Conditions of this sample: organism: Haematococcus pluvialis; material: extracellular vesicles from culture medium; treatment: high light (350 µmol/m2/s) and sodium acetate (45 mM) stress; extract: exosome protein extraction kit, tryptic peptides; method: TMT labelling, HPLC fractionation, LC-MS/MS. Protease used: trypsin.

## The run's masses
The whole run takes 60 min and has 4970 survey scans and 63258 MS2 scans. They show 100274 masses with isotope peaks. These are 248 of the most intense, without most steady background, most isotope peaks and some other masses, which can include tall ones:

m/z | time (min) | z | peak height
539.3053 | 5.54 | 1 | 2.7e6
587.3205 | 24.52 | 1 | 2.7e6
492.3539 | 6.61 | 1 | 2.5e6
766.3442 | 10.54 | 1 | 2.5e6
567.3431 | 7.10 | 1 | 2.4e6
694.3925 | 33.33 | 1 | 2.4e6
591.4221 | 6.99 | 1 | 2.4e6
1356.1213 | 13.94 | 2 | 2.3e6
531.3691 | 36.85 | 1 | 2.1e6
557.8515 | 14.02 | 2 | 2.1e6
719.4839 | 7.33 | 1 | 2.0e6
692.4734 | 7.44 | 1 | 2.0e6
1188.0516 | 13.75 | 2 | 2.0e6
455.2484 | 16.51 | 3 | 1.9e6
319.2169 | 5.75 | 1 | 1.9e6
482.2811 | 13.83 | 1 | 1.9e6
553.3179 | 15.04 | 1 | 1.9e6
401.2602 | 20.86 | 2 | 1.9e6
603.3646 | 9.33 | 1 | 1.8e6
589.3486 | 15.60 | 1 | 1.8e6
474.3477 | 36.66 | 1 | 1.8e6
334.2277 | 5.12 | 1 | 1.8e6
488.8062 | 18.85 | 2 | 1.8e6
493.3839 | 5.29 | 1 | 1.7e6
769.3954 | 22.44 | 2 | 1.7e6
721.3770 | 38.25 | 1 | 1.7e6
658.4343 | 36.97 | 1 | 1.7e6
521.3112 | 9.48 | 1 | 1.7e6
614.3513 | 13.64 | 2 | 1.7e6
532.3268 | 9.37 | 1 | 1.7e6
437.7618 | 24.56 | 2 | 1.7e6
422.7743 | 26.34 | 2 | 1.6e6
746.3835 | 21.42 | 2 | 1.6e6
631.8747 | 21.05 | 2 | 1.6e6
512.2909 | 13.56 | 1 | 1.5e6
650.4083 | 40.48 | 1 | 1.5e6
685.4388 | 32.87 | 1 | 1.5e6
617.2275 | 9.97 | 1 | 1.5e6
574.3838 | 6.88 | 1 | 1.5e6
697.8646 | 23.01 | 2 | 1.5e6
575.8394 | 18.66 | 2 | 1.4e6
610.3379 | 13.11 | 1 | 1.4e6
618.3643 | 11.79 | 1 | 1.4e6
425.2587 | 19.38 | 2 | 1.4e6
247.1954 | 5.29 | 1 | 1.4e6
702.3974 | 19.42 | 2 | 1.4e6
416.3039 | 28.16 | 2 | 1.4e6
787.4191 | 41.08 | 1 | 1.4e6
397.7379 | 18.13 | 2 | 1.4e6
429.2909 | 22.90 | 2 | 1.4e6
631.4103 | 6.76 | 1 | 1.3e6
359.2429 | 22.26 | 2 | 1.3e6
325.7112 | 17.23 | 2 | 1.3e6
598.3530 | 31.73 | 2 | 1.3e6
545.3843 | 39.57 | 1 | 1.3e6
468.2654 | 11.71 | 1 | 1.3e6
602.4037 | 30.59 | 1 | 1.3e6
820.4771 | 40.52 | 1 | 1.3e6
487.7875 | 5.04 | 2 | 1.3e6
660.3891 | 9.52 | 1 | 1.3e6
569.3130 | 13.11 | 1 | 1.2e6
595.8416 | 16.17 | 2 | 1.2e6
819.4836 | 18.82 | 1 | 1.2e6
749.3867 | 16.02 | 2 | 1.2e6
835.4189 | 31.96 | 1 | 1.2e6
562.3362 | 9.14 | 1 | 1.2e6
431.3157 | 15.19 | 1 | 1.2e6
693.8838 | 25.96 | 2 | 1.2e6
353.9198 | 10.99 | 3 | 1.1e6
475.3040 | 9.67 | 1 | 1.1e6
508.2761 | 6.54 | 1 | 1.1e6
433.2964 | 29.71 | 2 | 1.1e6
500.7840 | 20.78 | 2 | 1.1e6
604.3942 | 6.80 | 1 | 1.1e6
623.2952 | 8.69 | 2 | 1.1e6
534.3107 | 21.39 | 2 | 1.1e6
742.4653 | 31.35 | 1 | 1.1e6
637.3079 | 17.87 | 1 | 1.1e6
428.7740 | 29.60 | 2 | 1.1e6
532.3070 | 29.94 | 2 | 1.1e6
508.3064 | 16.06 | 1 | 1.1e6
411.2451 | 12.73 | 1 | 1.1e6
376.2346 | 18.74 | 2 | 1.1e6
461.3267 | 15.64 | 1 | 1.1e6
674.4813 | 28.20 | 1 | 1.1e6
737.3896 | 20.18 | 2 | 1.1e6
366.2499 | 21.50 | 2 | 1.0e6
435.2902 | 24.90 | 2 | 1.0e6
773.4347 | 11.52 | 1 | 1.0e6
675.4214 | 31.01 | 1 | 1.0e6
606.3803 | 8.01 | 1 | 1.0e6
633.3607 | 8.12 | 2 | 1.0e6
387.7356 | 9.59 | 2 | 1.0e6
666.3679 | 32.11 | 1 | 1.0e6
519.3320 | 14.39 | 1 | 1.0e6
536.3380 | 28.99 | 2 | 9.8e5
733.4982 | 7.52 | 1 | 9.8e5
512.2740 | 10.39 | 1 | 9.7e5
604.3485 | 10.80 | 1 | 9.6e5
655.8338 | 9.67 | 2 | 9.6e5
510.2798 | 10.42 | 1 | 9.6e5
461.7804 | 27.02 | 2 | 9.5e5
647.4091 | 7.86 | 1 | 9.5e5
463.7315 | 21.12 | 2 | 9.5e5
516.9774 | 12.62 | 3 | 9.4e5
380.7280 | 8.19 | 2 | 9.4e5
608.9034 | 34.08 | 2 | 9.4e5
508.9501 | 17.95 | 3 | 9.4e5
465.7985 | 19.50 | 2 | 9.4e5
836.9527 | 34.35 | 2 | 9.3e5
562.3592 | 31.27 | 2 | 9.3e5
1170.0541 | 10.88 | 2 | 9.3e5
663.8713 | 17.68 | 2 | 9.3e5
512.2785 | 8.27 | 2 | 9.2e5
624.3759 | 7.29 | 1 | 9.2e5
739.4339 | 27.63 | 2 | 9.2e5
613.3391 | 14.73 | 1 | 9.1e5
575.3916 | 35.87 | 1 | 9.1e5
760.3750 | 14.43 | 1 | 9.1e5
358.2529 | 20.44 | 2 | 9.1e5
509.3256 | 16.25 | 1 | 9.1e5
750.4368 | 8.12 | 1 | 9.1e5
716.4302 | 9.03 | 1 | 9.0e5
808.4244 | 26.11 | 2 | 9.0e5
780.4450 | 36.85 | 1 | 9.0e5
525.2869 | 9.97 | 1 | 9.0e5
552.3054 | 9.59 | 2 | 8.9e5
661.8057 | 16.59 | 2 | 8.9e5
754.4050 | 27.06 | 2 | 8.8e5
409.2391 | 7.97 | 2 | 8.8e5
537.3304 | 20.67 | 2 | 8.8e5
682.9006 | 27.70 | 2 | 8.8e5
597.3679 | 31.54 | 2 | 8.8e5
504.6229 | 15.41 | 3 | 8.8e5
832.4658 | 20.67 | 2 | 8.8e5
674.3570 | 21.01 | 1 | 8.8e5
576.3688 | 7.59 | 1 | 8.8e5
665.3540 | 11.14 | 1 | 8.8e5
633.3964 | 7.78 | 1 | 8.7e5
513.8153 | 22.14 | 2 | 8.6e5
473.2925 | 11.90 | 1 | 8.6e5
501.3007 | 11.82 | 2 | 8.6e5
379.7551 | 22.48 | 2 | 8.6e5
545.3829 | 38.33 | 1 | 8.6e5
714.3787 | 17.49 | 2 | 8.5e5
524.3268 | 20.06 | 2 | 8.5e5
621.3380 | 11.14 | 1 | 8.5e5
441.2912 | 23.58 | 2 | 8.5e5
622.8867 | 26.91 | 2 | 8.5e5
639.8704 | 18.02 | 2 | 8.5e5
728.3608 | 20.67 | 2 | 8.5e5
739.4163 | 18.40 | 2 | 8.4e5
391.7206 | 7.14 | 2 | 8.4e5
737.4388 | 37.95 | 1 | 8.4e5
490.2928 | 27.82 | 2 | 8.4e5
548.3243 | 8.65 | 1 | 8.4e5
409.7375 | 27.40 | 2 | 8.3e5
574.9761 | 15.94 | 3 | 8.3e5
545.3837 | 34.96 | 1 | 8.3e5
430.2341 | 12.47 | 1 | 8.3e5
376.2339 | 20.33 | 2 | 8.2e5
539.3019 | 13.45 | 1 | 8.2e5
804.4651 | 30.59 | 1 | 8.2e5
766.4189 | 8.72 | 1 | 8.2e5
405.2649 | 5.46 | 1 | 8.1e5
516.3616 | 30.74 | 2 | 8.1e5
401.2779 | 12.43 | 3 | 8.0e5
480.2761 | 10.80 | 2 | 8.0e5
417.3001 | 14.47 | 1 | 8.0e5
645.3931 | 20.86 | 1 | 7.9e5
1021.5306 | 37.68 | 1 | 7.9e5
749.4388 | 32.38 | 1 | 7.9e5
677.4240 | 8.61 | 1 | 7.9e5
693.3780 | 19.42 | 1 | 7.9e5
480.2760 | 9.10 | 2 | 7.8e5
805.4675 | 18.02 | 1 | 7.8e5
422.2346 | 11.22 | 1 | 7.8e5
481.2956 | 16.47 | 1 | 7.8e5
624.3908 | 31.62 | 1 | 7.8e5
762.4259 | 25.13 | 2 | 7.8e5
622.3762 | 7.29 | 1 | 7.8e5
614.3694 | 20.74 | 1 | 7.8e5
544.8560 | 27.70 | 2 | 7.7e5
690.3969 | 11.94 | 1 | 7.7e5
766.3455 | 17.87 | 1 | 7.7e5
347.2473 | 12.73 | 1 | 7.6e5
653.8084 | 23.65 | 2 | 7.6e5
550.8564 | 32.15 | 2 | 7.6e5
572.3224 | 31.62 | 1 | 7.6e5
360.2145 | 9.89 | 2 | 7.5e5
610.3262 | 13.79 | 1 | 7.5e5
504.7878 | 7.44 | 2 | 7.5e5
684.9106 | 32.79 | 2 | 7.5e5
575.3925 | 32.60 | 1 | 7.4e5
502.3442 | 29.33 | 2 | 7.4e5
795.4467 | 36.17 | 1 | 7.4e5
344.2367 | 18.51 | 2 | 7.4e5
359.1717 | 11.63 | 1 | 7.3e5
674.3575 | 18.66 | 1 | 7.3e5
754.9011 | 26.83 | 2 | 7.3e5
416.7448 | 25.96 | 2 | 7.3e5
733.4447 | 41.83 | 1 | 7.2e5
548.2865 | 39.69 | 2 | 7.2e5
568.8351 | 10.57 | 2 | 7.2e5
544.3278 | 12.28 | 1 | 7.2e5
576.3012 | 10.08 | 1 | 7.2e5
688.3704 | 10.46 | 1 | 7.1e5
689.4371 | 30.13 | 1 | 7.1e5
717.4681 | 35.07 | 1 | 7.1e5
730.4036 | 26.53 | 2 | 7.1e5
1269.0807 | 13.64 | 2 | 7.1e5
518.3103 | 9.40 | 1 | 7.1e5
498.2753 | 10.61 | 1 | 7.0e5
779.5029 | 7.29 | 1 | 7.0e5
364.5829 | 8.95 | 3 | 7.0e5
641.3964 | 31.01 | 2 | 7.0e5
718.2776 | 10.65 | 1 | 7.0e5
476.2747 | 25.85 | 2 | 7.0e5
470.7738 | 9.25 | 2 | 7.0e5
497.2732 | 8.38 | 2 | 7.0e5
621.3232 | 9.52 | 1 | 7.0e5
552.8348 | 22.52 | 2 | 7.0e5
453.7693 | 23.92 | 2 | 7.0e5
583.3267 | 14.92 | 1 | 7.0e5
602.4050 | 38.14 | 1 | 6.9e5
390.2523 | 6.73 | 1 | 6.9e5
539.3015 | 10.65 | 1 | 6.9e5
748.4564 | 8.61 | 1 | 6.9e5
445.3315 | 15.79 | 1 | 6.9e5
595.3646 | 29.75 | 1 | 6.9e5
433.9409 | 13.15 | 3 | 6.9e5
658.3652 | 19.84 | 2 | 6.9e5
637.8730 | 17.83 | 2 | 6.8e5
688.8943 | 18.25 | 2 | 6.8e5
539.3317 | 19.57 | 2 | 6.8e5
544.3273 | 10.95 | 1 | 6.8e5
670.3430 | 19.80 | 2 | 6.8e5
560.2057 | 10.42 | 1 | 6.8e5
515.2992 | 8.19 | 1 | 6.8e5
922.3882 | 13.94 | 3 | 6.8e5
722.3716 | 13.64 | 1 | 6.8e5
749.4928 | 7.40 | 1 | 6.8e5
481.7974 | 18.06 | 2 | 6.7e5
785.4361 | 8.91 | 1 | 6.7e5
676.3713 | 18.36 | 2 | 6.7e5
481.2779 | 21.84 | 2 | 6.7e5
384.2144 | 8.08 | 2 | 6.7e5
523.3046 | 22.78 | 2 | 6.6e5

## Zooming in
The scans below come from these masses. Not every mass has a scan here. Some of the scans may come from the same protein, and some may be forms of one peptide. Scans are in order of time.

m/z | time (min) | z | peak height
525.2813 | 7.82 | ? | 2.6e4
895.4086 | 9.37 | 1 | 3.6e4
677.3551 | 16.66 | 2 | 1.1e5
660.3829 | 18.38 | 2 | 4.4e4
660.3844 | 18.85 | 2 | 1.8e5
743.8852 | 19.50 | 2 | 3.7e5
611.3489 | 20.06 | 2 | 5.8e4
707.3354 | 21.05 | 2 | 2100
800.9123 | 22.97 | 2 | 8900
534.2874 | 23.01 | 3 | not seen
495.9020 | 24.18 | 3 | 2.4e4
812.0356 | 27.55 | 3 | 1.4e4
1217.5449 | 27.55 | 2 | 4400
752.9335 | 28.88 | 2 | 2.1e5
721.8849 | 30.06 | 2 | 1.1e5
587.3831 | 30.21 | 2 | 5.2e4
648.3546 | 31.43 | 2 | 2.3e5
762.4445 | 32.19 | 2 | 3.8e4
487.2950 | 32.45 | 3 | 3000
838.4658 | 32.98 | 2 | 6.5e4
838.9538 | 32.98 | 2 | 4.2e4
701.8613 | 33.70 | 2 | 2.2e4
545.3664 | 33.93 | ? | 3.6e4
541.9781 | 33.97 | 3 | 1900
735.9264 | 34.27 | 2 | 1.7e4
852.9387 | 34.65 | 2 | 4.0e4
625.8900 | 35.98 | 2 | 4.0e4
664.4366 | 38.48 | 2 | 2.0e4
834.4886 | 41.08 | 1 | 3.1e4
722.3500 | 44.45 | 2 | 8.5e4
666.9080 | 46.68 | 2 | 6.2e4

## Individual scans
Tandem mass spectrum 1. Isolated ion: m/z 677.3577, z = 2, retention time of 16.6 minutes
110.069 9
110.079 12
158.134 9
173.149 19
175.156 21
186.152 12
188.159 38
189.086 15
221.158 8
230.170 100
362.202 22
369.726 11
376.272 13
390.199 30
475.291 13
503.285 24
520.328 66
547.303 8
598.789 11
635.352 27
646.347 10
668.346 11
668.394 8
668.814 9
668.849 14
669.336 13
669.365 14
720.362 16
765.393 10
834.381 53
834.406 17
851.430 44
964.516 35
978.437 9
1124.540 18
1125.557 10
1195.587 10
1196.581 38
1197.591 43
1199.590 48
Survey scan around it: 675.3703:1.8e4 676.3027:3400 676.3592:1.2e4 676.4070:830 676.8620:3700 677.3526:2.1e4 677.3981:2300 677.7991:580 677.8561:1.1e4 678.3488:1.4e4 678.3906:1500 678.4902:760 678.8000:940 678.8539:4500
Call: [TMT6plex]-C[Carbamidomethyl]ISEDGSK[TMT6plex]
ID confidence: very likely, 95%
Interpreted peaks:
* 230.17 = intact tag
* 362.20 = a1
* 376.27 = y1
* 390.20 = b1
* 475.29 = a2
* 503.29 = b2
* 520.33 = y3
* 635.35 = y4
* 668.35 = p-H2O^2
* 668.85 = p-NH3^2
* 834.38 = b5
* 834.41 = y6-NH3
* 851.43 = y6
* 964.52 = y7
* 978.44 = b7

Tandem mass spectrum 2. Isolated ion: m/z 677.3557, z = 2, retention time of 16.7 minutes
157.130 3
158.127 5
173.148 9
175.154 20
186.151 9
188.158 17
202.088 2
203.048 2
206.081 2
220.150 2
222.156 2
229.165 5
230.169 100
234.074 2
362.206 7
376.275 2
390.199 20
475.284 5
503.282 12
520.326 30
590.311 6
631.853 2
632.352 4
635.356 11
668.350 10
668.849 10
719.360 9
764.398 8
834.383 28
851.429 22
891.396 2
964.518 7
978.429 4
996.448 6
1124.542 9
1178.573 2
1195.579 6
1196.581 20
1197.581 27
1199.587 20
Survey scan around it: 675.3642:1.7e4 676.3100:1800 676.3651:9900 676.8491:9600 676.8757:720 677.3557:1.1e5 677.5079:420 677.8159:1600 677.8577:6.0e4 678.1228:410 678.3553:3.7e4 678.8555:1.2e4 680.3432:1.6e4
The same precursor as scan 1 and at about the same time. Shared peaks include scan 1's b2, b5, b7, y1, y3, y4, y6 and y7.
Call: [TMT6plex]-C[Carbamidomethyl]ISEDGSK[TMT6plex]
ID confidence: near certain, 99%
Interpreted peaks:
* 230.17 = intact tag
* 362.21 = a1
* 376.28 = y1
* 390.20 = b1
* 475.28 = a2
* 503.28 = b2
* 520.33 = y3
* 590.31 = b3
* 635.36 = y4
* 668.35 = p-H2O^2
* 668.85 = p-NH3^2
* 719.36 = b4
* 764.40 = y5
* 834.38 = b5
* 851.43 = y6
* 891.40 = b6
* 964.52 = y7
* 978.43 = b7

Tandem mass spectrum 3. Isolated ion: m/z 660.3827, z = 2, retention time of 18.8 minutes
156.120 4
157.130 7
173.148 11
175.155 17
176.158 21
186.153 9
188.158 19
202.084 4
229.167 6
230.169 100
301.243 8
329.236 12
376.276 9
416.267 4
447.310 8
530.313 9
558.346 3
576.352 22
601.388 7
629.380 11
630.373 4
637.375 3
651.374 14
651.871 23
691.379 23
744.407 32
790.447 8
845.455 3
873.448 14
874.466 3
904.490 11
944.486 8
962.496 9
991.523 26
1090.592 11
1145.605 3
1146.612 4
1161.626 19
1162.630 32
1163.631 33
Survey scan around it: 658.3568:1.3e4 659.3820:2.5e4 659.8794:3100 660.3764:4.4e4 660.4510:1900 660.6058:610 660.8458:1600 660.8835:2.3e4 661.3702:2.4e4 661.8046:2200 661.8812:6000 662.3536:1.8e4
Call: [TMT6plex]-VSNVDEAK[TMT6plex]
ID confidence: near certain, 99%
Interpreted peaks:
* 202.08 = int. SN
* 230.17 = intact tag
* 301.24 = a1
* 329.24 = b1
* 376.28 = y1
* 416.27 = b2
* 447.31 = y2
* 530.31 = b3
* 558.35 = y3-H2O
* 576.35 = y3
* 601.39 = a4
* 629.38 = b4
* 651.37 = p-H2O^2
* 651.87 = p-NH3^2
* 691.38 = y4
* 744.41 = b5
* 790.45 = y5
* 845.46 = a6
* 873.45 = b6
* 904.49 = y6
* 944.49 = b7
* 991.52 = y7

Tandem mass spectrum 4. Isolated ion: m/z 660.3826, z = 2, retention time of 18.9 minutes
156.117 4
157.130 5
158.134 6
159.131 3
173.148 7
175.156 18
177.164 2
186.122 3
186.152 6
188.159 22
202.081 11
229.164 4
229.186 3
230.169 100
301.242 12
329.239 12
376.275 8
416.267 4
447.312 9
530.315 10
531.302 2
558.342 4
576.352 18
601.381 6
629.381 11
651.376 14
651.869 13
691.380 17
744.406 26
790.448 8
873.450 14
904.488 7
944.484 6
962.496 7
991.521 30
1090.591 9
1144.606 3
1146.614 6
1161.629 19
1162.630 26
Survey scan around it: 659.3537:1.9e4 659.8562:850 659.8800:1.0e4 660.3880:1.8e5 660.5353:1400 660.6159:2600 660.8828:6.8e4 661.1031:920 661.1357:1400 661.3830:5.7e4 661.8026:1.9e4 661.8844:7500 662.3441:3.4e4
The same precursor as scan 3 and at about the same time. Shared peaks include scan 3's b7, y1, y2, y3, y4, y5, y6 and y7.
Call: [TMT6plex]-VSNVDEAK[TMT6plex]
ID confidence: near certain, 99%
Interpreted peaks:
* 202.08 = int. SN
* 230.17 = intact tag
* 301.24 = a1
* 329.24 = b1
* 376.28 = y1
* 416.27 = b2
* 447.31 = y2
* 530.32 = b3
* 558.34 = y3-H2O
* 576.35 = y3
* 601.38 = a4
* 629.38 = b4
* 651.38 = p-H2O^2
* 651.87 = p-NH3^2
* 691.38 = y4
* 744.41 = b5
* 790.45 = y5
* 873.45 = b6
* 904.49 = y6
* 944.48 = b7
* 991.52 = y7

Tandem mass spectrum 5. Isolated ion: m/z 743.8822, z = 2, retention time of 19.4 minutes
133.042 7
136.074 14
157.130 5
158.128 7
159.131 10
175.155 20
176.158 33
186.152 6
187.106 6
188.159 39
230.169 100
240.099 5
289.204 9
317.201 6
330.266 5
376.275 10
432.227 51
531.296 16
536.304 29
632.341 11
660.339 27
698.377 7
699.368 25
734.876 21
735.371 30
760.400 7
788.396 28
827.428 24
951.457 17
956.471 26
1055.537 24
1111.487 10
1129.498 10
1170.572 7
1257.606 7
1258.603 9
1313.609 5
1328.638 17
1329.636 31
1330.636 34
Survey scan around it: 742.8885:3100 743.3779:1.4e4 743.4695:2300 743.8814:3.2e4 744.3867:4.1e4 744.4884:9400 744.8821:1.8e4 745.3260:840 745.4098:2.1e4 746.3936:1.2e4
Call: [TMT6plex]-SDVEQYC[Carbamidomethyl]K[TMT6plex]
ID confidence: near certain, 99%
Interpreted peaks:
* 133.04 = imm. C(cam)
* 136.07 = imm. Y
* 230.17 = intact tag
* 289.20 = a1
* 317.20 = b1
* 376.28 = y1
* 432.23 = b2
* 531.30 = b3
* 536.30 = y2
* 632.34 = a4
* 660.34 = b4
* 699.37 = y3
* 734.88 = p-H2O^2
* 735.37 = p-NH3^2
* 760.40 = a5
* 788.40 = b5
* 827.43 = y4
* 951.46 = b6
* 956.47 = y5
* 1055.54 = y6
* 1111.49 = b7
* 1170.57 = y7

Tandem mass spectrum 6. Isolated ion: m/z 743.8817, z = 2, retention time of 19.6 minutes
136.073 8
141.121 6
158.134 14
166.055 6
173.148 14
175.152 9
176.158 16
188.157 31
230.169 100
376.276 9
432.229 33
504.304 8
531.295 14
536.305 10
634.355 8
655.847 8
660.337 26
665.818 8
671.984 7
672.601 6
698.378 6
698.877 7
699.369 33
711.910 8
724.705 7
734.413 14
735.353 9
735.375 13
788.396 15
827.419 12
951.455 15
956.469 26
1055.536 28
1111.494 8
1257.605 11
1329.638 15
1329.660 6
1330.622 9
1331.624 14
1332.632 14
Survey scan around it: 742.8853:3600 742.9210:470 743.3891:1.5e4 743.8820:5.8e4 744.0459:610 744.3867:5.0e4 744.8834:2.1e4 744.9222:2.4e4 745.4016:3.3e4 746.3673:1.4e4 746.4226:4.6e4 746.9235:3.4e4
Same precursor as scan 5 and at about the same time. Recurring here: scan 5's b6, b7, y1, y2, y3, y4, y5 and y6.
Call: [TMT6plex]-SDVEQYC[Carbamidomethyl]K[TMT6plex]
ID confidence: near certain, 99%
Interpreted peaks:
* 136.07 = imm. Y
* 230.17 = intact tag
* 376.28 = y1
* 432.23 = b2
* 531.30 = b3
* 536.31 = y2
* 660.34 = b4
* 699.37 = y3
* 735.38 = p-NH3^2
* 788.40 = b5
* 827.42 = y4
* 951.46 = b6
* 956.47 = y5
* 1055.54 = y6
* 1111.49 = b7

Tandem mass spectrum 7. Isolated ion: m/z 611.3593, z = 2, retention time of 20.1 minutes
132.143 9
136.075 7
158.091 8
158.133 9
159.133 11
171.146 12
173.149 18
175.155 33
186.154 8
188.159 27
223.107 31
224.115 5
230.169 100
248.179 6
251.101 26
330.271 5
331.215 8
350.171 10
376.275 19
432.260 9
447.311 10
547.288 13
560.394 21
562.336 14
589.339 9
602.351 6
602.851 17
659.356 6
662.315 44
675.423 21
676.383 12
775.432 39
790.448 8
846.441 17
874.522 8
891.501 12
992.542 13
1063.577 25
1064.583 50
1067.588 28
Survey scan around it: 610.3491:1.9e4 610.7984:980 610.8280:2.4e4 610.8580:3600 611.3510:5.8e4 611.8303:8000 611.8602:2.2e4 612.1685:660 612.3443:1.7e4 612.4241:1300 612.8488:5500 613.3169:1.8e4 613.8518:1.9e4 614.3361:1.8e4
Call: [TMT6plex]-TTDDLAK[TMT6plex]
ID confidence: very likely, 95%
Interpreted peaks:
* 230.17 = intact tag
* 331.22 = b1
* 376.28 = y1
* 432.26 = b2
* 447.31 = y2
* 547.29 = b3
* 560.39 = y3
* 602.35 = p-H2O^2
* 602.85 = p-NH3^2
* 662.32 = b4
* 675.42 = y4
* 790.45 = y5
* 846.44 = b6
* 891.50 = y6

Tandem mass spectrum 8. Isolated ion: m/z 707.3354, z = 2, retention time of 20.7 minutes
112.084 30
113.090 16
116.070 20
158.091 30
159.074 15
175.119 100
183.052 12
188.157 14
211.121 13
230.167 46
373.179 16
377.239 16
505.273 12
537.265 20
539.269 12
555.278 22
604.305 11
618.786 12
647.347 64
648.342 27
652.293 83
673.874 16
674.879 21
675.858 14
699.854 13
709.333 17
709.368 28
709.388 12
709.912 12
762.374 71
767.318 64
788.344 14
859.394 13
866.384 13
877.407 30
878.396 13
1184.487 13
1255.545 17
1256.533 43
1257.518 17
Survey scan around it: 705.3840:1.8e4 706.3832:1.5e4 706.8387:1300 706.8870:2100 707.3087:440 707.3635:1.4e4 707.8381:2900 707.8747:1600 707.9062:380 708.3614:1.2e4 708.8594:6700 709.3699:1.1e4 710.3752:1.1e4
Call: [TMT6plex]-FC[Carbamidomethyl]N[Deamidated]DVSAGSAR
ID confidence: near certain, 99%
Interpreted peaks:
* 158.09 = y1-NH3
* 175.12 = y1
* 230.17 = intact tag
* 373.18 = y4-NH3
* 377.24 = b1
* 537.27 = b2
* 647.35 = y7
* 652.29 = b3
* 762.37 = y8
* 767.32 = b4
* 859.39 = y9-H2O
* 866.38 = b5
* 877.41 = y9

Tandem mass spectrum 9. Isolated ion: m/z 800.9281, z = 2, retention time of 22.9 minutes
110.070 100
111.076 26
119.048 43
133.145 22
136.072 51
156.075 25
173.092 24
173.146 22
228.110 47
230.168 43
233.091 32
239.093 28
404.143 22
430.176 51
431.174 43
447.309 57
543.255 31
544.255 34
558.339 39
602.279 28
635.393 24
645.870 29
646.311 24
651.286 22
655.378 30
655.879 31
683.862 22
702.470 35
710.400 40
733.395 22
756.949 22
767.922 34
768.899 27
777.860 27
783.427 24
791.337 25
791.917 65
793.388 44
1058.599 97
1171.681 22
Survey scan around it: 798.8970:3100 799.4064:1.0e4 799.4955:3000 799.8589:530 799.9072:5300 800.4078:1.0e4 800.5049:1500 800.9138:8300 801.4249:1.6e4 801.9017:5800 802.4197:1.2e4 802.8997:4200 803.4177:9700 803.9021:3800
Call: YEHLGSDPAALAK[TMT6plex]
ID confidence: toss-up, 50%
Interpreted peaks:
* 110.07 = imm. H
* 230.17 = intact tag
* 430.18 = b3
* 447.31 = y2
* 543.26 = b4
* 645.87 = y11-H2O^2
* 702.47 = y5
* 710.40 = y12-H2O^2
* 791.92 = p-H2O^2
* 1058.60 = y9
* 1171.68 = y10

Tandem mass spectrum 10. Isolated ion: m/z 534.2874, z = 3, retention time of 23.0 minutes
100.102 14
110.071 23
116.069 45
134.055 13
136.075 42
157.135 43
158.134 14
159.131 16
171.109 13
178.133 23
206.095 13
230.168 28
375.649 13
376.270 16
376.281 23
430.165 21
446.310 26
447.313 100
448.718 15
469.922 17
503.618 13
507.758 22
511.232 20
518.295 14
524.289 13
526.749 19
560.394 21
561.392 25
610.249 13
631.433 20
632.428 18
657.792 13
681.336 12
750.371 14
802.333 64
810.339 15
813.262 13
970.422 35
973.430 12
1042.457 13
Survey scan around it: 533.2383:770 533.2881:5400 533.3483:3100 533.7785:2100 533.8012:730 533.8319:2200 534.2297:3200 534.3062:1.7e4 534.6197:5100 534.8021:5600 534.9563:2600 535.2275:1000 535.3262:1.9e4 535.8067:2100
Call: YEHLGSDPAALAK[TMT6plex]
ID confidence: near certain, 99%
Interpreted peaks:
* 110.07 = imm. H
* 136.08 = imm. Y
* 230.17 = intact tag
* 376.28 = y1
* 430.17 = b3
* 447.31 = y2
* 560.39 = y3
* 631.43 = y4
* 802.33 = b7
* 970.42 = b9

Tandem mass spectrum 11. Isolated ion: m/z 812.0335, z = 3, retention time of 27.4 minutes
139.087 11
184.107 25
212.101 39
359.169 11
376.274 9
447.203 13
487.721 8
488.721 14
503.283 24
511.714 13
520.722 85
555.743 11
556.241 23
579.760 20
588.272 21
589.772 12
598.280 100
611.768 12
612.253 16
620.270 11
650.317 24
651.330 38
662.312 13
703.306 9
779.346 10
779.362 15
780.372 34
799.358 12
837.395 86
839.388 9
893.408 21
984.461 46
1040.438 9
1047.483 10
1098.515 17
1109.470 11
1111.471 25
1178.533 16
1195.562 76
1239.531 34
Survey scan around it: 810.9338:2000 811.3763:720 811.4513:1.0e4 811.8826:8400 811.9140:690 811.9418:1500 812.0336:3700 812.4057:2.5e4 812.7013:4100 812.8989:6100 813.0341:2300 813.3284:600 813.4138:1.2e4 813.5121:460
Call: [TMT6plex]-C[Carbamidomethyl]LM[Oxidation]ENM[Oxidation]AQPNFGEDC[Carbamidomethyl]K[TMT6plex]
ID confidence: near certain, 99%
Interpreted peaks:
* 184.11 = int. PN-CO
* 212.10 = int. PN
* 359.17 = int. PNF
* 376.27 = y1
* 503.28 = b2
* 589.77 = y8-NH3^2
* 598.28 = y8^2
* 650.32 = b3
* 651.33 = y3
* 662.31 = y9^2
* 779.36 = b4
* 780.37 = y4
* 837.40 = y5
* 893.41 = b5
* 984.46 = y6
* 1040.44 = b6
* 1047.48 = b7-CH4SO
* 1098.52 = y7
* 1111.47 = b7
* 1178.53 = y8-NH3
* 1195.56 = y8
* 1239.53 = b8

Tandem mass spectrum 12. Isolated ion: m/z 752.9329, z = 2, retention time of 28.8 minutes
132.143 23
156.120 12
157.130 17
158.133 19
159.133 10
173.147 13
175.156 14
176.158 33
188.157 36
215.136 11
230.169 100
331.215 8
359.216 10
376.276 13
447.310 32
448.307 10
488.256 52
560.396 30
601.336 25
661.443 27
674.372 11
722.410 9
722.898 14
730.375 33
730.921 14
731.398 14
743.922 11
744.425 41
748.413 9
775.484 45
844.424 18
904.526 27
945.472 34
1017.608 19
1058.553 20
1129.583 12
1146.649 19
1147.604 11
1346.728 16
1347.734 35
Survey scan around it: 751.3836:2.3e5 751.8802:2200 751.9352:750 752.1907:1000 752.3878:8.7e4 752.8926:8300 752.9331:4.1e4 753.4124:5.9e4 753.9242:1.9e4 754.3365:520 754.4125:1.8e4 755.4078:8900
Call: [TMT6plex]-EELENTIAK[TMT6plex]
ID confidence: near certain, 99%
Interpreted peaks:
* 215.14 = int. TI
* 230.17 = intact tag
* 331.22 = a1
* 359.22 = b1
* 376.28 = y1
* 447.31 = y2
* 488.26 = b2
* 560.40 = y3
* 601.34 = b3
* 661.44 = y4
* 730.38 = b4
* 743.92 = p-H2O^2
* 744.43 = p-NH3^2
* 775.48 = y5
* 844.42 = b5
* 904.53 = y6
* 945.47 = b6
* 1017.61 = y7
* 1058.55 = b7
* 1129.58 = b8
* 1146.65 = y8

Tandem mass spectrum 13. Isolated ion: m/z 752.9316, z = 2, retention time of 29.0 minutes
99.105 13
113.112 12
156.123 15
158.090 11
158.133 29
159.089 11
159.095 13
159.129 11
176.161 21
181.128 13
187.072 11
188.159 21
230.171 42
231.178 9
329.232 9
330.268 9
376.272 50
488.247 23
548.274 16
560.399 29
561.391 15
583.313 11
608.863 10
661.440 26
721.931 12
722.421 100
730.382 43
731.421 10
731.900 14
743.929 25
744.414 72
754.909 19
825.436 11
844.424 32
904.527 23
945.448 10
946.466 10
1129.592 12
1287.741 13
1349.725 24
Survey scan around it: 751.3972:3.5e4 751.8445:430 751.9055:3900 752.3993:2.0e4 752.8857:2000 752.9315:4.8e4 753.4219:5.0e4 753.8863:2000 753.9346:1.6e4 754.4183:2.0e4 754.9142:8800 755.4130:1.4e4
Same precursor as scan 12 and at about the same time. Shared peaks include scan 12's b2, b4, b5, b8, y1, y3, y4 and y6.
Call: [TMT6plex]-EELENTIAK[TMT6plex]
ID confidence: near certain, 99%
Interpreted peaks:
* 230.17 = intact tag
* 376.27 = y1
* 488.25 = b2
* 560.40 = y3
* 661.44 = y4
* 730.38 = b4
* 743.93 = p-H2O^2
* 744.41 = p-NH3^2
* 844.42 = b5
* 904.53 = y6
* 1129.59 = b8

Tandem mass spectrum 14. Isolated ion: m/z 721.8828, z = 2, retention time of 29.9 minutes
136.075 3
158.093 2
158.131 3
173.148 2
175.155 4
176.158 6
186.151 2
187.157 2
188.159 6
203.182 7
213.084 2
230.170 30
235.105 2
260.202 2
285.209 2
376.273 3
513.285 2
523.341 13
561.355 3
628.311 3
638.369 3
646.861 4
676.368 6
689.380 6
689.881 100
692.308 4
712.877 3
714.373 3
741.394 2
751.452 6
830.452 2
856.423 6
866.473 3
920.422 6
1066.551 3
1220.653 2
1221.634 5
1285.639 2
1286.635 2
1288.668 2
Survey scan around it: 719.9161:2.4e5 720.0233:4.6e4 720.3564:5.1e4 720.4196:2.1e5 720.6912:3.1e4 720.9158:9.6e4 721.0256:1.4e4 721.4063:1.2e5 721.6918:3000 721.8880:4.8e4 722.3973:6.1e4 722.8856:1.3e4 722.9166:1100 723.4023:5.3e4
Call: [TMT6plex]-M[Oxidation]AEDIDFK[TMT6plex]
ID confidence: near certain, 99%
Interpreted peaks:
* 230.17 = intact tag
* 376.27 = y1
* 513.29 = b3-CH4SO
* 523.34 = y2
* 628.31 = b4-CH4SO
* 638.37 = y3
* 689.88 = p-CH4SO^2
* 692.31 = b4
* 712.88 = p-H2O^2
* 741.39 = b5-CH4SO
* 751.45 = y4
* 856.42 = b6-CH4SO
* 866.47 = y5
* 920.42 = b6
* 1066.55 = y7

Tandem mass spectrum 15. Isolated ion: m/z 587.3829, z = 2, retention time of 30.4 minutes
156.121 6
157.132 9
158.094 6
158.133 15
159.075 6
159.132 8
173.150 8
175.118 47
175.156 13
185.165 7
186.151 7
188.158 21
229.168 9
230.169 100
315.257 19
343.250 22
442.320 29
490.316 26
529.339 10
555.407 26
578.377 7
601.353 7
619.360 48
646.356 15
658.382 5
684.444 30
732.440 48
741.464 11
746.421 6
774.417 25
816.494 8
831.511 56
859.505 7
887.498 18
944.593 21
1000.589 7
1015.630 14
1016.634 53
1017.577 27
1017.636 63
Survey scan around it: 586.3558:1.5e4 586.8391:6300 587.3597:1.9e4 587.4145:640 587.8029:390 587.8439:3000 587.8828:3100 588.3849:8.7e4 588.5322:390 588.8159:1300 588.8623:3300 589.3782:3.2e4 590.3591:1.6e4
Call: [TMT6plex]-IVIEGGK[TMT6plex]
ID confidence: very likely, 95%
Interpreted peaks:
* 230.17 = intact tag
* 315.26 = a1
* 343.25 = b1
* 442.32 = b2
* 490.32 = y3
* 555.41 = b3
* 578.38 = p-H2O^2
* 601.35 = y4-H2O
* 619.36 = y4
* 684.44 = b4
* 732.44 = y5
* 741.46 = b5
* 831.51 = y6

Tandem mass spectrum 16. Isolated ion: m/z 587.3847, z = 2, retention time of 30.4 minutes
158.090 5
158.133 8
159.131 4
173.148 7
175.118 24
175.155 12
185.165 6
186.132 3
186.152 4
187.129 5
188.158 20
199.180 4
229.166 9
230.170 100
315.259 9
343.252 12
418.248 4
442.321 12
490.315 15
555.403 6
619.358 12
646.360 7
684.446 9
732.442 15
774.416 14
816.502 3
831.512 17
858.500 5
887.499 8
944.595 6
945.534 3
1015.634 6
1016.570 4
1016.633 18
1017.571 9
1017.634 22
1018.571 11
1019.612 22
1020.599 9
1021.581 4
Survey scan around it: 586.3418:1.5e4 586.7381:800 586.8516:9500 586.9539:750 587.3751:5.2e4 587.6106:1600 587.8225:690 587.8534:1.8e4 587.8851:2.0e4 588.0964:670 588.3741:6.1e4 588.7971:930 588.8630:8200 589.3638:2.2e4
Same precursor as scan 15 and at about the same time. Shared peaks include scan 15's b1, b2, b3, b4, y3, y4, y5 and y6.
Call: [TMT6plex]-IVIEGGK[TMT6plex]
ID confidence: very likely, 90%
Interpreted peaks:
* 230.17 = intact tag
* 315.26 = a1
* 343.25 = b1
* 442.32 = b2
* 490.32 = y3
* 555.40 = b3
* 619.36 = y4
* 684.45 = b4
* 732.44 = y5
* 831.51 = y6

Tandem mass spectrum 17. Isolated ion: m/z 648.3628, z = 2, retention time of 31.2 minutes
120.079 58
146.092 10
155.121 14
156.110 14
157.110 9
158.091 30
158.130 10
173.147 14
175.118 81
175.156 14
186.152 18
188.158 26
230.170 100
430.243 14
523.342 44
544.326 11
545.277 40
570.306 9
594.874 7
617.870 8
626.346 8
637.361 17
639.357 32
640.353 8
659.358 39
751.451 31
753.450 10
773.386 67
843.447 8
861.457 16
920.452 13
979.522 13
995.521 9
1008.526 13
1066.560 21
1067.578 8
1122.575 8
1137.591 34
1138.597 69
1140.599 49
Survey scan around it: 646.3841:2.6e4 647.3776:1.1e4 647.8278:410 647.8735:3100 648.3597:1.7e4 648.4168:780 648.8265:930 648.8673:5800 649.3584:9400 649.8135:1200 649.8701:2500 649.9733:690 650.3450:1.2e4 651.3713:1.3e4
Compared with scan 14, this peptide measures about 147.04 Da lighter. Shared peaks include scan 14's y2 and y4. Shifted by that mass: that scan's b4 to 545.28 (b3 here), b6 to 773.39 (b5 here).
Call: [TMT6plex]-AEDIDFK[TMT6plex]
ID confidence: very likely, 95%
Interpreted peaks:
* 120.08 = imm. F
* 230.17 = intact tag
* 523.34 = y2
* 545.28 = b3
* 639.36 = p-H2O^2
* 640.35 = b4-H2O
* 751.45 = y4
* 773.39 = b5
* 920.45 = b6
* 995.52 = y6

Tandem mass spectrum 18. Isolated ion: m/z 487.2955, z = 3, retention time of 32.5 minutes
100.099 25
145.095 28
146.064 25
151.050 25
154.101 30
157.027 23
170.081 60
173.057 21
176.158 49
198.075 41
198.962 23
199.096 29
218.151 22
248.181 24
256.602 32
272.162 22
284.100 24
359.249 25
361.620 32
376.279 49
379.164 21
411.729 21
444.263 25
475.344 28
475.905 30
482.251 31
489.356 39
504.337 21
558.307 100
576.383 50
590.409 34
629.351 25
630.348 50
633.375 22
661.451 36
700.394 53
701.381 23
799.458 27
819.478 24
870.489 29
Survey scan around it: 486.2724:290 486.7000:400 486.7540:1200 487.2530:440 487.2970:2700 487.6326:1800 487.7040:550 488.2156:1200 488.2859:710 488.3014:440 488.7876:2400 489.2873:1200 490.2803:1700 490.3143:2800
Call: [TMT6plex]-DVNAAVATIK[TMT6plex]
ID confidence: very likely, 90%
Interpreted peaks:
* 272.16 = int. VAT
* 359.25 = y1-NH3
* 376.28 = y1
* 444.26 = b2
* 489.36 = y2
* 558.31 = b3
* 590.41 = y3
* 629.35 = b4
* 661.45 = y4
* 700.39 = b5
* 799.46 = b6
* 870.49 = b7

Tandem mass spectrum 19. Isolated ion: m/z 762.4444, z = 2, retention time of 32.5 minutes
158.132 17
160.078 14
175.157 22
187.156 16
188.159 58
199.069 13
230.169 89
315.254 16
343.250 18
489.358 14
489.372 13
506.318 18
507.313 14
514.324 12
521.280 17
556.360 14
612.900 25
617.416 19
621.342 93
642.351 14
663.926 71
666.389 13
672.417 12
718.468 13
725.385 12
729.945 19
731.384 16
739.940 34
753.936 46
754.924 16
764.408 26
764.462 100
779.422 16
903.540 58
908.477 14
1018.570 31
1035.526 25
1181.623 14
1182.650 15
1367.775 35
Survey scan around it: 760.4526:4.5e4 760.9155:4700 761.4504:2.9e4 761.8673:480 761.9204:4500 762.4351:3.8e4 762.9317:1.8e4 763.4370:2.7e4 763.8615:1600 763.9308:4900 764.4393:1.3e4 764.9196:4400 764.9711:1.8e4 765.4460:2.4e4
Call: [TMT6plex]-LYDANTGALK[TMT6plex]
ID confidence: near certain, 99%
Interpreted peaks:
* 230.17 = intact tag
* 315.25 = a1
* 343.25 = b1
* 489.36 = y2
* 506.32 = b2
* 617.42 = y4
* 621.34 = b3
* 718.47 = y5
* 753.94 = p-NH3^2
* 903.54 = y7
* 1018.57 = y8
* 1035.53 = b8
* 1181.62 = y9

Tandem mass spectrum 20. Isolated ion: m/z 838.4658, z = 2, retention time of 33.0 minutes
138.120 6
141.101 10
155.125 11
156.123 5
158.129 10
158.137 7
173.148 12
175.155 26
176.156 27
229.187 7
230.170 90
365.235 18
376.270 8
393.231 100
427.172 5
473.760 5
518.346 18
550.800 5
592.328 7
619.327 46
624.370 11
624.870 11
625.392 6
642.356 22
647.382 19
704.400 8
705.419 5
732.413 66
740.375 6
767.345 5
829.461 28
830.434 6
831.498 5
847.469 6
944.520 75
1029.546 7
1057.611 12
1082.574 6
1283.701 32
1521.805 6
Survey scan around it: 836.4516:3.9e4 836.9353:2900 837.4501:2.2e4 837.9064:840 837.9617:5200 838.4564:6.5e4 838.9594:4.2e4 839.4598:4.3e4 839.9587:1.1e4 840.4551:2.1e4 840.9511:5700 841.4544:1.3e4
Call: [TMT6plex]-YPELPAEEAAK[TMT6plex]
ID confidence: near certain, 99%
Interpreted peaks:
* 230.17 = intact tag
* 365.24 = a1
* 376.27 = y1
* 393.23 = b1
* 518.35 = y3
* 619.33 = b3
* 642.36 = y10^2
* 647.38 = y4
* 732.41 = b4
* 829.46 = b5
* 830.43 = y6-NH3
* 847.47 = y6
* 944.52 = y7
* 1029.55 = b7
* 1057.61 = y8
* 1283.70 = y10

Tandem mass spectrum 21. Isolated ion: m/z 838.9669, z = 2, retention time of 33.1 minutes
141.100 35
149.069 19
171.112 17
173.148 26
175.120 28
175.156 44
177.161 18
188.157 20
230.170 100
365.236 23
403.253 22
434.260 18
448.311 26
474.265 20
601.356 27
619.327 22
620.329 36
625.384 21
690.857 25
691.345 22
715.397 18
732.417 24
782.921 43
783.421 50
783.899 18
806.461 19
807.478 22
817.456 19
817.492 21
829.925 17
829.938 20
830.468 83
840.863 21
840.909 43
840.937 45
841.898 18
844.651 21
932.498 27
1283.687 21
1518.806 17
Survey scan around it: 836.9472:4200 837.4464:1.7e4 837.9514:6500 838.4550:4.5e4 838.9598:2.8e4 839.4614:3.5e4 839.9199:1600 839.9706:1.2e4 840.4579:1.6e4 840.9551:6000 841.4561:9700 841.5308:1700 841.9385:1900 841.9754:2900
Call: [TMT6plex]-YPELPAEEAAK[TMT6plex] picked at isotope +1
ID confidence: long shot, 35%
Interpreted peaks:
* 230.17 = intact tag
* 365.24 = a1
* 619.33 = b3
* 620.33 = b3 iso1
* 732.42 = b4
* 1283.69 = y10

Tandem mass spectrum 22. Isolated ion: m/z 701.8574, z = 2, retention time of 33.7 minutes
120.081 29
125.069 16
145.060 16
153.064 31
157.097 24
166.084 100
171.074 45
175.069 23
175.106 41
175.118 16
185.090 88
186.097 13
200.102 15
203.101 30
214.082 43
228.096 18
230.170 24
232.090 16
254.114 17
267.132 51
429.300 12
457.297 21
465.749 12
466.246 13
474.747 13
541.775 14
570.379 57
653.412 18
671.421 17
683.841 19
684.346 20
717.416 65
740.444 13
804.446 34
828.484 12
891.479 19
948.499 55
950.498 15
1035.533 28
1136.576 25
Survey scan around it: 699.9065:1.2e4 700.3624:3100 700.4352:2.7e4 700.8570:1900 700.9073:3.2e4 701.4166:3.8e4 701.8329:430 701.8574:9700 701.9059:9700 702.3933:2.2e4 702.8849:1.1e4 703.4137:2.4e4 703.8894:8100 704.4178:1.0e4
Call: [TMT6plex]-QVLM[Oxidation]SSGSTTF
ID confidence: near certain, 99%
Interpreted peaks:
* 120.08 = imm. F
* 145.06 = int. SG
* 166.08 = y1
* 175.07 = int. SS
* 175.11 = int. TT-CO
* 185.09 = int. TT-H2O
* 203.10 = int. TT
* 214.08 = int. SSG-H2O
* 230.17 = intact tag
* 232.09 = int. SSG
* 267.13 = y2
* 429.30 = a2
* 457.30 = b2
* 570.38 = b3
* 653.41 = b4-CH4SO
* 717.42 = b4
* 740.44 = b5-CH4SO
* 804.45 = b5
* 891.48 = b6
* 948.50 = b7
* 1035.53 = b8
* 1136.58 = b9

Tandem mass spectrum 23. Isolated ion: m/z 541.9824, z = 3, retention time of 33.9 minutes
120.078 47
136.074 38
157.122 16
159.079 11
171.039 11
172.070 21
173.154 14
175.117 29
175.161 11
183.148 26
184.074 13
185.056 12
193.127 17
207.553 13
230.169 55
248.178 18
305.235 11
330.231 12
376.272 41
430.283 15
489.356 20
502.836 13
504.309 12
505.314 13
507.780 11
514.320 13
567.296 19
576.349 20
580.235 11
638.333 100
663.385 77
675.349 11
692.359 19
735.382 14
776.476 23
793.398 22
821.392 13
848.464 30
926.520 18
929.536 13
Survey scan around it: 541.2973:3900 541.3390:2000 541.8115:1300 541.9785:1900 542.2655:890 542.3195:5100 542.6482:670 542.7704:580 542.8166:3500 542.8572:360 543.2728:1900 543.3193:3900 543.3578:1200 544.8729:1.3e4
Call: [TMT6plex]-SSYAPIISAEK[TMT6plex]
ID confidence: near certain, 99%
Interpreted peaks:
* 136.07 = imm. Y
* 230.17 = intact tag
* 376.27 = y1
* 505.31 = y2
* 567.30 = b3
* 576.35 = y3
* 638.33 = b4
* 663.39 = y4
* 735.38 = b5
* 776.48 = y5
* 848.46 = b6

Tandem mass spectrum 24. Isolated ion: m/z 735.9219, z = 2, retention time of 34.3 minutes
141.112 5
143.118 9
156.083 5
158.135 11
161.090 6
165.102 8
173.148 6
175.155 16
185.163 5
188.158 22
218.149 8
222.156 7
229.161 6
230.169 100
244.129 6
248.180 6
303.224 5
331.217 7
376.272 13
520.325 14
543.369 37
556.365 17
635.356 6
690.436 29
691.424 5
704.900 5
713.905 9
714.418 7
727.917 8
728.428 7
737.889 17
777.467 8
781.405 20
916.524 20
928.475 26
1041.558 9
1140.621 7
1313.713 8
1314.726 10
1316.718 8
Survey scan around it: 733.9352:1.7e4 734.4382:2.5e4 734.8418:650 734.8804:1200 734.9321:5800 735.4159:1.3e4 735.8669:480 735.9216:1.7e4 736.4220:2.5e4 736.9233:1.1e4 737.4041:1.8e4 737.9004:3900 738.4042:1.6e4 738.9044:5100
Call: [TMT6plex]-TVIFSTC[Carbamidomethyl]GK[TMT6plex]
ID confidence: near certain, 99%
Interpreted peaks:
* 230.17 = intact tag
* 303.22 = a1
* 331.22 = b1
* 376.27 = y1
* 543.37 = b3
* 690.44 = b4
* 777.47 = b5
* 781.41 = y5
* 928.48 = y6
* 1041.56 = y7
* 1140.62 = y8

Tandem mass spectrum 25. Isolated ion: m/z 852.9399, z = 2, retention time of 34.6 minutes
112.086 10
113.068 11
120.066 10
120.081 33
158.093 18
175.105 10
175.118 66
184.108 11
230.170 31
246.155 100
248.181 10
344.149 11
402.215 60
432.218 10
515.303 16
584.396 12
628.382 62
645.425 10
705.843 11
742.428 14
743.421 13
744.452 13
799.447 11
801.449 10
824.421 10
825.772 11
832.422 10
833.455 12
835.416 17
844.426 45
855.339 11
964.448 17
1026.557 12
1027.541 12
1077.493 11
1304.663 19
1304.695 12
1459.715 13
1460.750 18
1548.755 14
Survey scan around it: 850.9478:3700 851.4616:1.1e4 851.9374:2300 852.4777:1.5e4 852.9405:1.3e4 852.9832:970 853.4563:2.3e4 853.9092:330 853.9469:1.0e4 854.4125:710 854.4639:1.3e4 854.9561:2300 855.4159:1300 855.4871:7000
Call: [TMT6plex]-GDIINGPEFTADAR
ID confidence: near certain, 99%
Interpreted peaks:
* 112.09 = imm. R-NH3
* 120.08 = imm. F
* 158.09 = y1-NH3
* 175.12 = y1
* 230.17 = intact tag
* 246.16 = y2
* 344.15 = y3-NH3
* 402.22 = b2
* 432.22 = y4
* 515.30 = b3
* 628.38 = b4
* 742.43 = b5
* 799.45 = b6
* 844.43 = p-NH3^2
* 1077.49 = y10
* 1459.72 = b12

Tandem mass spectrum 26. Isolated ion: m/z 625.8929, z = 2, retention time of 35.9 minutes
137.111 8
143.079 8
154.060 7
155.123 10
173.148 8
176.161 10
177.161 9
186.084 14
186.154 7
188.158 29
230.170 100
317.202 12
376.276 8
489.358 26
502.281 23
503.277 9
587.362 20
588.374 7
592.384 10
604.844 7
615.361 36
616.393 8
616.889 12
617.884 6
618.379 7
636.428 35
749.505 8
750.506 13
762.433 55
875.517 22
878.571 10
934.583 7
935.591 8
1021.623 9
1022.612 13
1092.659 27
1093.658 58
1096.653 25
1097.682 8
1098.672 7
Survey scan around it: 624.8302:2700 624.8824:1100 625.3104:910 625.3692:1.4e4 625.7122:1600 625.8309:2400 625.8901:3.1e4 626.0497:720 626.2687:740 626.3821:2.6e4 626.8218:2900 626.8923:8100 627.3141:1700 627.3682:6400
Call: [TMT6plex]-SGQLFLK[TMT6plex]
ID confidence: near certain, 98%
Interpreted peaks:
* 230.17 = intact tag
* 317.20 = b1
* 376.28 = y1
* 489.36 = y2
* 502.28 = b3
* 615.36 = b4
* 616.89 = p-H2O^2
* 636.43 = y3
* 749.51 = y4
* 762.43 = b5
* 875.52 = b6
* 934.58 = y6

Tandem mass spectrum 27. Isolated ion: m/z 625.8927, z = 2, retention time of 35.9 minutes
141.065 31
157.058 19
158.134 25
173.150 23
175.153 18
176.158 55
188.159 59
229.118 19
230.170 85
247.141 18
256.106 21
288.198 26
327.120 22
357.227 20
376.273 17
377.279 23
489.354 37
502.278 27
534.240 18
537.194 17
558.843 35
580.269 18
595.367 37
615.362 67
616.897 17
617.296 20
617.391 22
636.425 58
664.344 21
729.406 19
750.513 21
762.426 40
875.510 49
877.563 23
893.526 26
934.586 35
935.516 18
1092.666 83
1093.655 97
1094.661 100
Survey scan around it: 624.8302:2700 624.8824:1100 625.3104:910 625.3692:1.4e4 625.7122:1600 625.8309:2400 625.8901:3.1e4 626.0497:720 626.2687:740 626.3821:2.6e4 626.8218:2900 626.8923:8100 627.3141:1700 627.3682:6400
Same precursor as scan 26 and at about the same time. The peaks in common include scan 26's b3, b4, b5, b6, y1, y2, y3 and y6.
Call: [TMT6plex]-SGQLFLK[TMT6plex]
ID confidence: near certain, 99%
Interpreted peaks:
* 230.17 = intact tag
* 376.27 = y1
* 489.35 = y2
* 502.28 = b3
* 615.36 = b4
* 636.43 = y3
* 762.43 = b5
* 875.51 = b6
* 877.56 = y5
* 934.59 = y6

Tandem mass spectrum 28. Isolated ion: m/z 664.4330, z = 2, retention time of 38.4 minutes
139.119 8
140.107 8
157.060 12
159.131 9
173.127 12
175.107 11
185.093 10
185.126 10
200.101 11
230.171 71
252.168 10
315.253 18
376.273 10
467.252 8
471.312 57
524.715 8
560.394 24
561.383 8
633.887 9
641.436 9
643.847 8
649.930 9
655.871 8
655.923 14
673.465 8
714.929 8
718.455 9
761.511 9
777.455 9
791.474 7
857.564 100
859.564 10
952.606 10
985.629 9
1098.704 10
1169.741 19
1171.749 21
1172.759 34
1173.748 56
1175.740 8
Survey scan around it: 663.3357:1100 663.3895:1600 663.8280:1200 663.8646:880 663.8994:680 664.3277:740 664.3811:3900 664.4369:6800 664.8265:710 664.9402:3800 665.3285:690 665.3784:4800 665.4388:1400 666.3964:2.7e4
Call: [TMT6plex]-LQPSLALK[TMT6plex]
ID confidence: long shot, 30%
Interpreted peaks:
* 230.17 = intact tag
* 315.25 = a1
* 376.27 = y1
* 471.31 = b2
* 560.39 = y3
* 655.92 = p-NH3^2
* 857.56 = y6
* 952.61 = b7
* 985.63 = y7

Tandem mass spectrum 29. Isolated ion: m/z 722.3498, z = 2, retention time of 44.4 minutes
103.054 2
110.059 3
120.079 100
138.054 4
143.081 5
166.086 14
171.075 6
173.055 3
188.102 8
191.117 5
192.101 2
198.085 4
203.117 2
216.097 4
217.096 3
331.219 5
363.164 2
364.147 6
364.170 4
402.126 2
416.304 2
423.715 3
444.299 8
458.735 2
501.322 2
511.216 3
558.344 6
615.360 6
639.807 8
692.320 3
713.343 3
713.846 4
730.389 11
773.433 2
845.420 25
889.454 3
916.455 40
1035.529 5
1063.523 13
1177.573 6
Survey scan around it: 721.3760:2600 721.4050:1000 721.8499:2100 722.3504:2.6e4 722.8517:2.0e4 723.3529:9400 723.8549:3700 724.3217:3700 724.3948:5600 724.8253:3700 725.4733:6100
Call: [TMT6plex]-TIGGGDDAFNTF
ID confidence: near certain, 99%
Interpreted peaks:
* 120.08 = imm. F
* 166.09 = y1
* 173.06 = int. GD
* 188.10 = int. NT-CO
* 198.09 = int. NT-H2O
* 216.10 = int. NT
* 331.22 = b1
* 363.16 = y3-H2O
* 364.15 = y3-NH3
* 416.30 = a2
* 444.30 = b2
* 501.32 = b3
* 511.22 = y4-NH3
* 558.34 = b4
* 615.36 = b5
* 713.34 = p-H2O^2
* 713.85 = p-NH3^2
* 730.39 = b6
* 845.42 = b7
* 916.46 = b8
* 1035.53 = a9
* 1063.52 = b9
* 1177.57 = b10

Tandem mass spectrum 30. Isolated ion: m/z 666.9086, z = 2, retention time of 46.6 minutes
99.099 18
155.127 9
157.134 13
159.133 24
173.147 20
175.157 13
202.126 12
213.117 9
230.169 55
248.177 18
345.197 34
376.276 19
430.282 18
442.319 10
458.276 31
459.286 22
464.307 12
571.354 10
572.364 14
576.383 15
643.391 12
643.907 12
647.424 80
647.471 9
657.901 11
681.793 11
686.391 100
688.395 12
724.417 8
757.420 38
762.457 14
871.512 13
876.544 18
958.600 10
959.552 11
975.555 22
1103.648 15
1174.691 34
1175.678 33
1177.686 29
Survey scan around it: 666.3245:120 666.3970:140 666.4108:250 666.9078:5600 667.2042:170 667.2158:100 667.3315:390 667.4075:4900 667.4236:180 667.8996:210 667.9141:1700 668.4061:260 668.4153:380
Call: [TMT6plex]-DLLDALSK[TMT6plex]
ID confidence: very likely, 95%
Interpreted peaks:
* 230.17 = intact tag
* 345.20 = b1
* 376.28 = y1
* 430.28 = a2
* 458.28 = b2
* 571.35 = b3
* 576.38 = y3
* 647.42 = y4
* 657.90 = p-H2O^2
* 686.39 = b4
* 757.42 = b5
* 762.46 = y5

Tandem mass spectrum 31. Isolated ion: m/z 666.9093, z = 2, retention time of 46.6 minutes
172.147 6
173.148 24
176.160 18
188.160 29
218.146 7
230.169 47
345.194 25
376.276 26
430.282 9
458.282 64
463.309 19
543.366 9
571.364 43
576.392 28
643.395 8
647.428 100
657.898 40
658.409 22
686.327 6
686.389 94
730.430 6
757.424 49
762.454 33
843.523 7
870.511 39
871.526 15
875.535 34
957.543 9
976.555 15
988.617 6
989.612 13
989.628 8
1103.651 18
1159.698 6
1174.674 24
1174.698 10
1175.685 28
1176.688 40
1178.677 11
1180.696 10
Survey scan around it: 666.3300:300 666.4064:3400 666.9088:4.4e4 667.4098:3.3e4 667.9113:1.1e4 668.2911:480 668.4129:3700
The same precursor as scan 30 and at about the same time. Shared peaks include that scan's b2, b3, b4, b5, y1, y3, y4 and y5.
Call: [TMT6plex]-DLLDALSK[TMT6plex]
ID confidence: near certain, 99%
Interpreted peaks:
* 230.17 = intact tag
* 345.19 = b1
* 376.28 = y1
* 430.28 = a2
* 458.28 = b2
* 463.31 = y2
* 543.37 = a3
* 571.36 = b3
* 576.39 = y3
* 647.43 = y4
* 657.90 = p-H2O^2
* 686.39 = b4
* 757.42 = b5
* 762.45 = y5
* 870.51 = b6
* 875.54 = y6
* 957.54 = b7
* 988.62 = y7
* 989.63 = y7 iso1

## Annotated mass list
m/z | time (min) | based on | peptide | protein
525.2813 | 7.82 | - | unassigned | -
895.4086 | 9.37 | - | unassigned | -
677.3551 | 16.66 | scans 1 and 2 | [TMT6plex]-C[Carbamidomethyl]ISEDGSK[TMT6plex] | WD_REPEATS_REGION domain-containing protein (A0A699ZAC3)
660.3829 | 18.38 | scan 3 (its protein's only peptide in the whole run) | [TMT6plex]-VSNVDEAK[TMT6plex] | Thioredoxin domain-containing protein (A0A699YJ97) (rests on one peptide)
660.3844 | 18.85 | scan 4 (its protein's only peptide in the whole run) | [TMT6plex]-VSNVDEAK[TMT6plex] | Thioredoxin domain-containing protein (A0A699YJ97) (rests on one peptide)
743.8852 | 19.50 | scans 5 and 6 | [TMT6plex]-SDVEQYC[Carbamidomethyl]K[TMT6plex] | Golgi apparatus protein 1 (A0A699ZJG9)
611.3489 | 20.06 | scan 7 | [TMT6plex]-TTDDLAK[TMT6plex] | Phospho-2-dehydro-3-deoxyheptonate aldolase (A0A699YST5)
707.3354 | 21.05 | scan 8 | [TMT6plex]-FC[Carbamidomethyl]N[Deamidated]DVSAGSAR | Golgi apparatus protein 1 (A0A699ZJG9)
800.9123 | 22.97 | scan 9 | YEHLGSDPAALAK[TMT6plex] (uncertain) | NADH:ubiquinone oxidoreductase 76 kDa subunit (A0A699ZFA9), if the peptide is right
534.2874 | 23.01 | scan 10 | YEHLGSDPAALAK[TMT6plex] | NADH:ubiquinone oxidoreductase 76 kDa subunit (A0A699ZFA9)
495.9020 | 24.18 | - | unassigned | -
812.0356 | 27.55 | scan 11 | [TMT6plex]-C[Carbamidomethyl]LM[Oxidation]ENM[Oxidation]AQPNFGEDC[Carbamidomethyl]K[TMT6plex] | Golgi apparatus protein 1 (A0A699ZJG9)
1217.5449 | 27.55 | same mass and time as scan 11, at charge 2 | [TMT6plex]-C[Carbamidomethyl]LM[Oxidation]ENM[Oxidation]AQPNFGEDC[Carbamidomethyl]K[TMT6plex] | Golgi apparatus protein 1 (A0A699ZJG9)
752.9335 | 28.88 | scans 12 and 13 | [TMT6plex]-EELENTIAK[TMT6plex] | Golgi apparatus protein 1 (A0A699ZJG9)
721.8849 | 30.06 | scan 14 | [TMT6plex]-M[Oxidation]AEDIDFK[TMT6plex] | Golgi apparatus protein 1 (A0A699ZJG9)
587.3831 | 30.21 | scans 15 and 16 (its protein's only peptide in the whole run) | [TMT6plex]-IVIEGGK[TMT6plex] | Isoleucyl-tRNA synthetase (A0A6A0A3U9) (rests on one peptide)
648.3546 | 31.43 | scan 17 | [TMT6plex]-AEDIDFK[TMT6plex] | Golgi apparatus protein 1 (A0A699ZJG9)
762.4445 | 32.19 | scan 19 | [TMT6plex]-LYDANTGALK[TMT6plex] | WD_REPEATS_REGION domain-containing protein (A0A699ZAC3)
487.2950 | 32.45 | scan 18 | [TMT6plex]-DVNAAVATIK[TMT6plex] | Tubulin alpha chain (A0A699Z9R9)
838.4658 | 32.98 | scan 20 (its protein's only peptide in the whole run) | [TMT6plex]-YPELPAEEAAK[TMT6plex] | YchJ-like middle NTF2-like domain-containing protein (A0A6A0ABE3) (rests on one peptide)
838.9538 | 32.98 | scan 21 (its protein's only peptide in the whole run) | [TMT6plex]-YPELPAEEAAK[TMT6plex] picked at isotope +1 (only a guess) | YchJ-like middle NTF2-like domain-containing protein (A0A6A0ABE3), if the peptide is right (rests on one peptide)
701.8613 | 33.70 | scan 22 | [TMT6plex]-QVLM[Oxidation]SSGSTTF | MPN domain-containing protein (A0A699Z503)
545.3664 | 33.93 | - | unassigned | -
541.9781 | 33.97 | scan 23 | [TMT6plex]-SSYAPIISAEK[TMT6plex] | Tubulin alpha chain (A0A699Z9R9)
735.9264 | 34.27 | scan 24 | [TMT6plex]-TVIFSTC[Carbamidomethyl]GK[TMT6plex] | WD_REPEATS_REGION domain-containing protein (A0A699ZAC3)
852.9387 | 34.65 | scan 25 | [TMT6plex]-GDIINGPEFTADAR | Phospho-2-dehydro-3-deoxyheptonate aldolase (A0A699YST5)
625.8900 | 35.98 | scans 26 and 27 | [TMT6plex]-SGQLFLK[TMT6plex] | MPN domain-containing protein (A0A699Z503)
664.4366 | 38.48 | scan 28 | [TMT6plex]-LQPSLALK[TMT6plex] (only a guess) | NADH:ubiquinone oxidoreductase 76 kDa subunit (A0A699ZFA9), if the peptide is right
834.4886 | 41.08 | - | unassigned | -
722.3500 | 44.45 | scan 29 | [TMT6plex]-TIGGGDDAFNTF | Tubulin alpha chain (A0A699Z9R9)
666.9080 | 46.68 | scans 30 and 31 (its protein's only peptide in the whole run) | [TMT6plex]-DLLDALSK[TMT6plex] | Matrin-type domain-containing protein (A0A699ZI30) (rests on one peptide)

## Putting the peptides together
- Scans 1, 2, 19 and 24: 3 peptides of WD_REPEATS_REGION domain-containing protein (HaLaN_15154, A0A699ZAC3, Haematococcus lacustris). These scans cover residues 317-324, 660-668 and 681-690 of its 981 residues.
- Scans 5, 6, 8, 11, 12, 13, 14 and 17: 6 peptides of Golgi apparatus protein 1 (HaLaN_16706, A0A699ZJG9, Haematococcus lacustris). These scans cover residues 274-282, 370-380, 407-414, 548-555 and 625-640 of its 866 residues.
- Scans 7 and 25: 2 peptides of Phospho-2-dehydro-3-deoxyheptonate aldolase (HaLaN_08649, A0A699YST5, Haematococcus lacustris). These scans cover residues 98-104 and 202-215 of its 528 residues.
- Scans 18, 23 and 29: 3 peptides of Tubulin alpha chain (HaLaN_12318, A0A699Z9R9, Haematococcus lacustris). These scans cover residues 41-52, 270-280 and 327-336 of its 459 residues.
- Scans 22, 26 and 27: 2 peptides of MPN domain-containing protein (HaLaN_10407, A0A699Z503, Haematococcus lacustris). These scans cover residues 839-849 and 1407-1413 of its 1929 residues.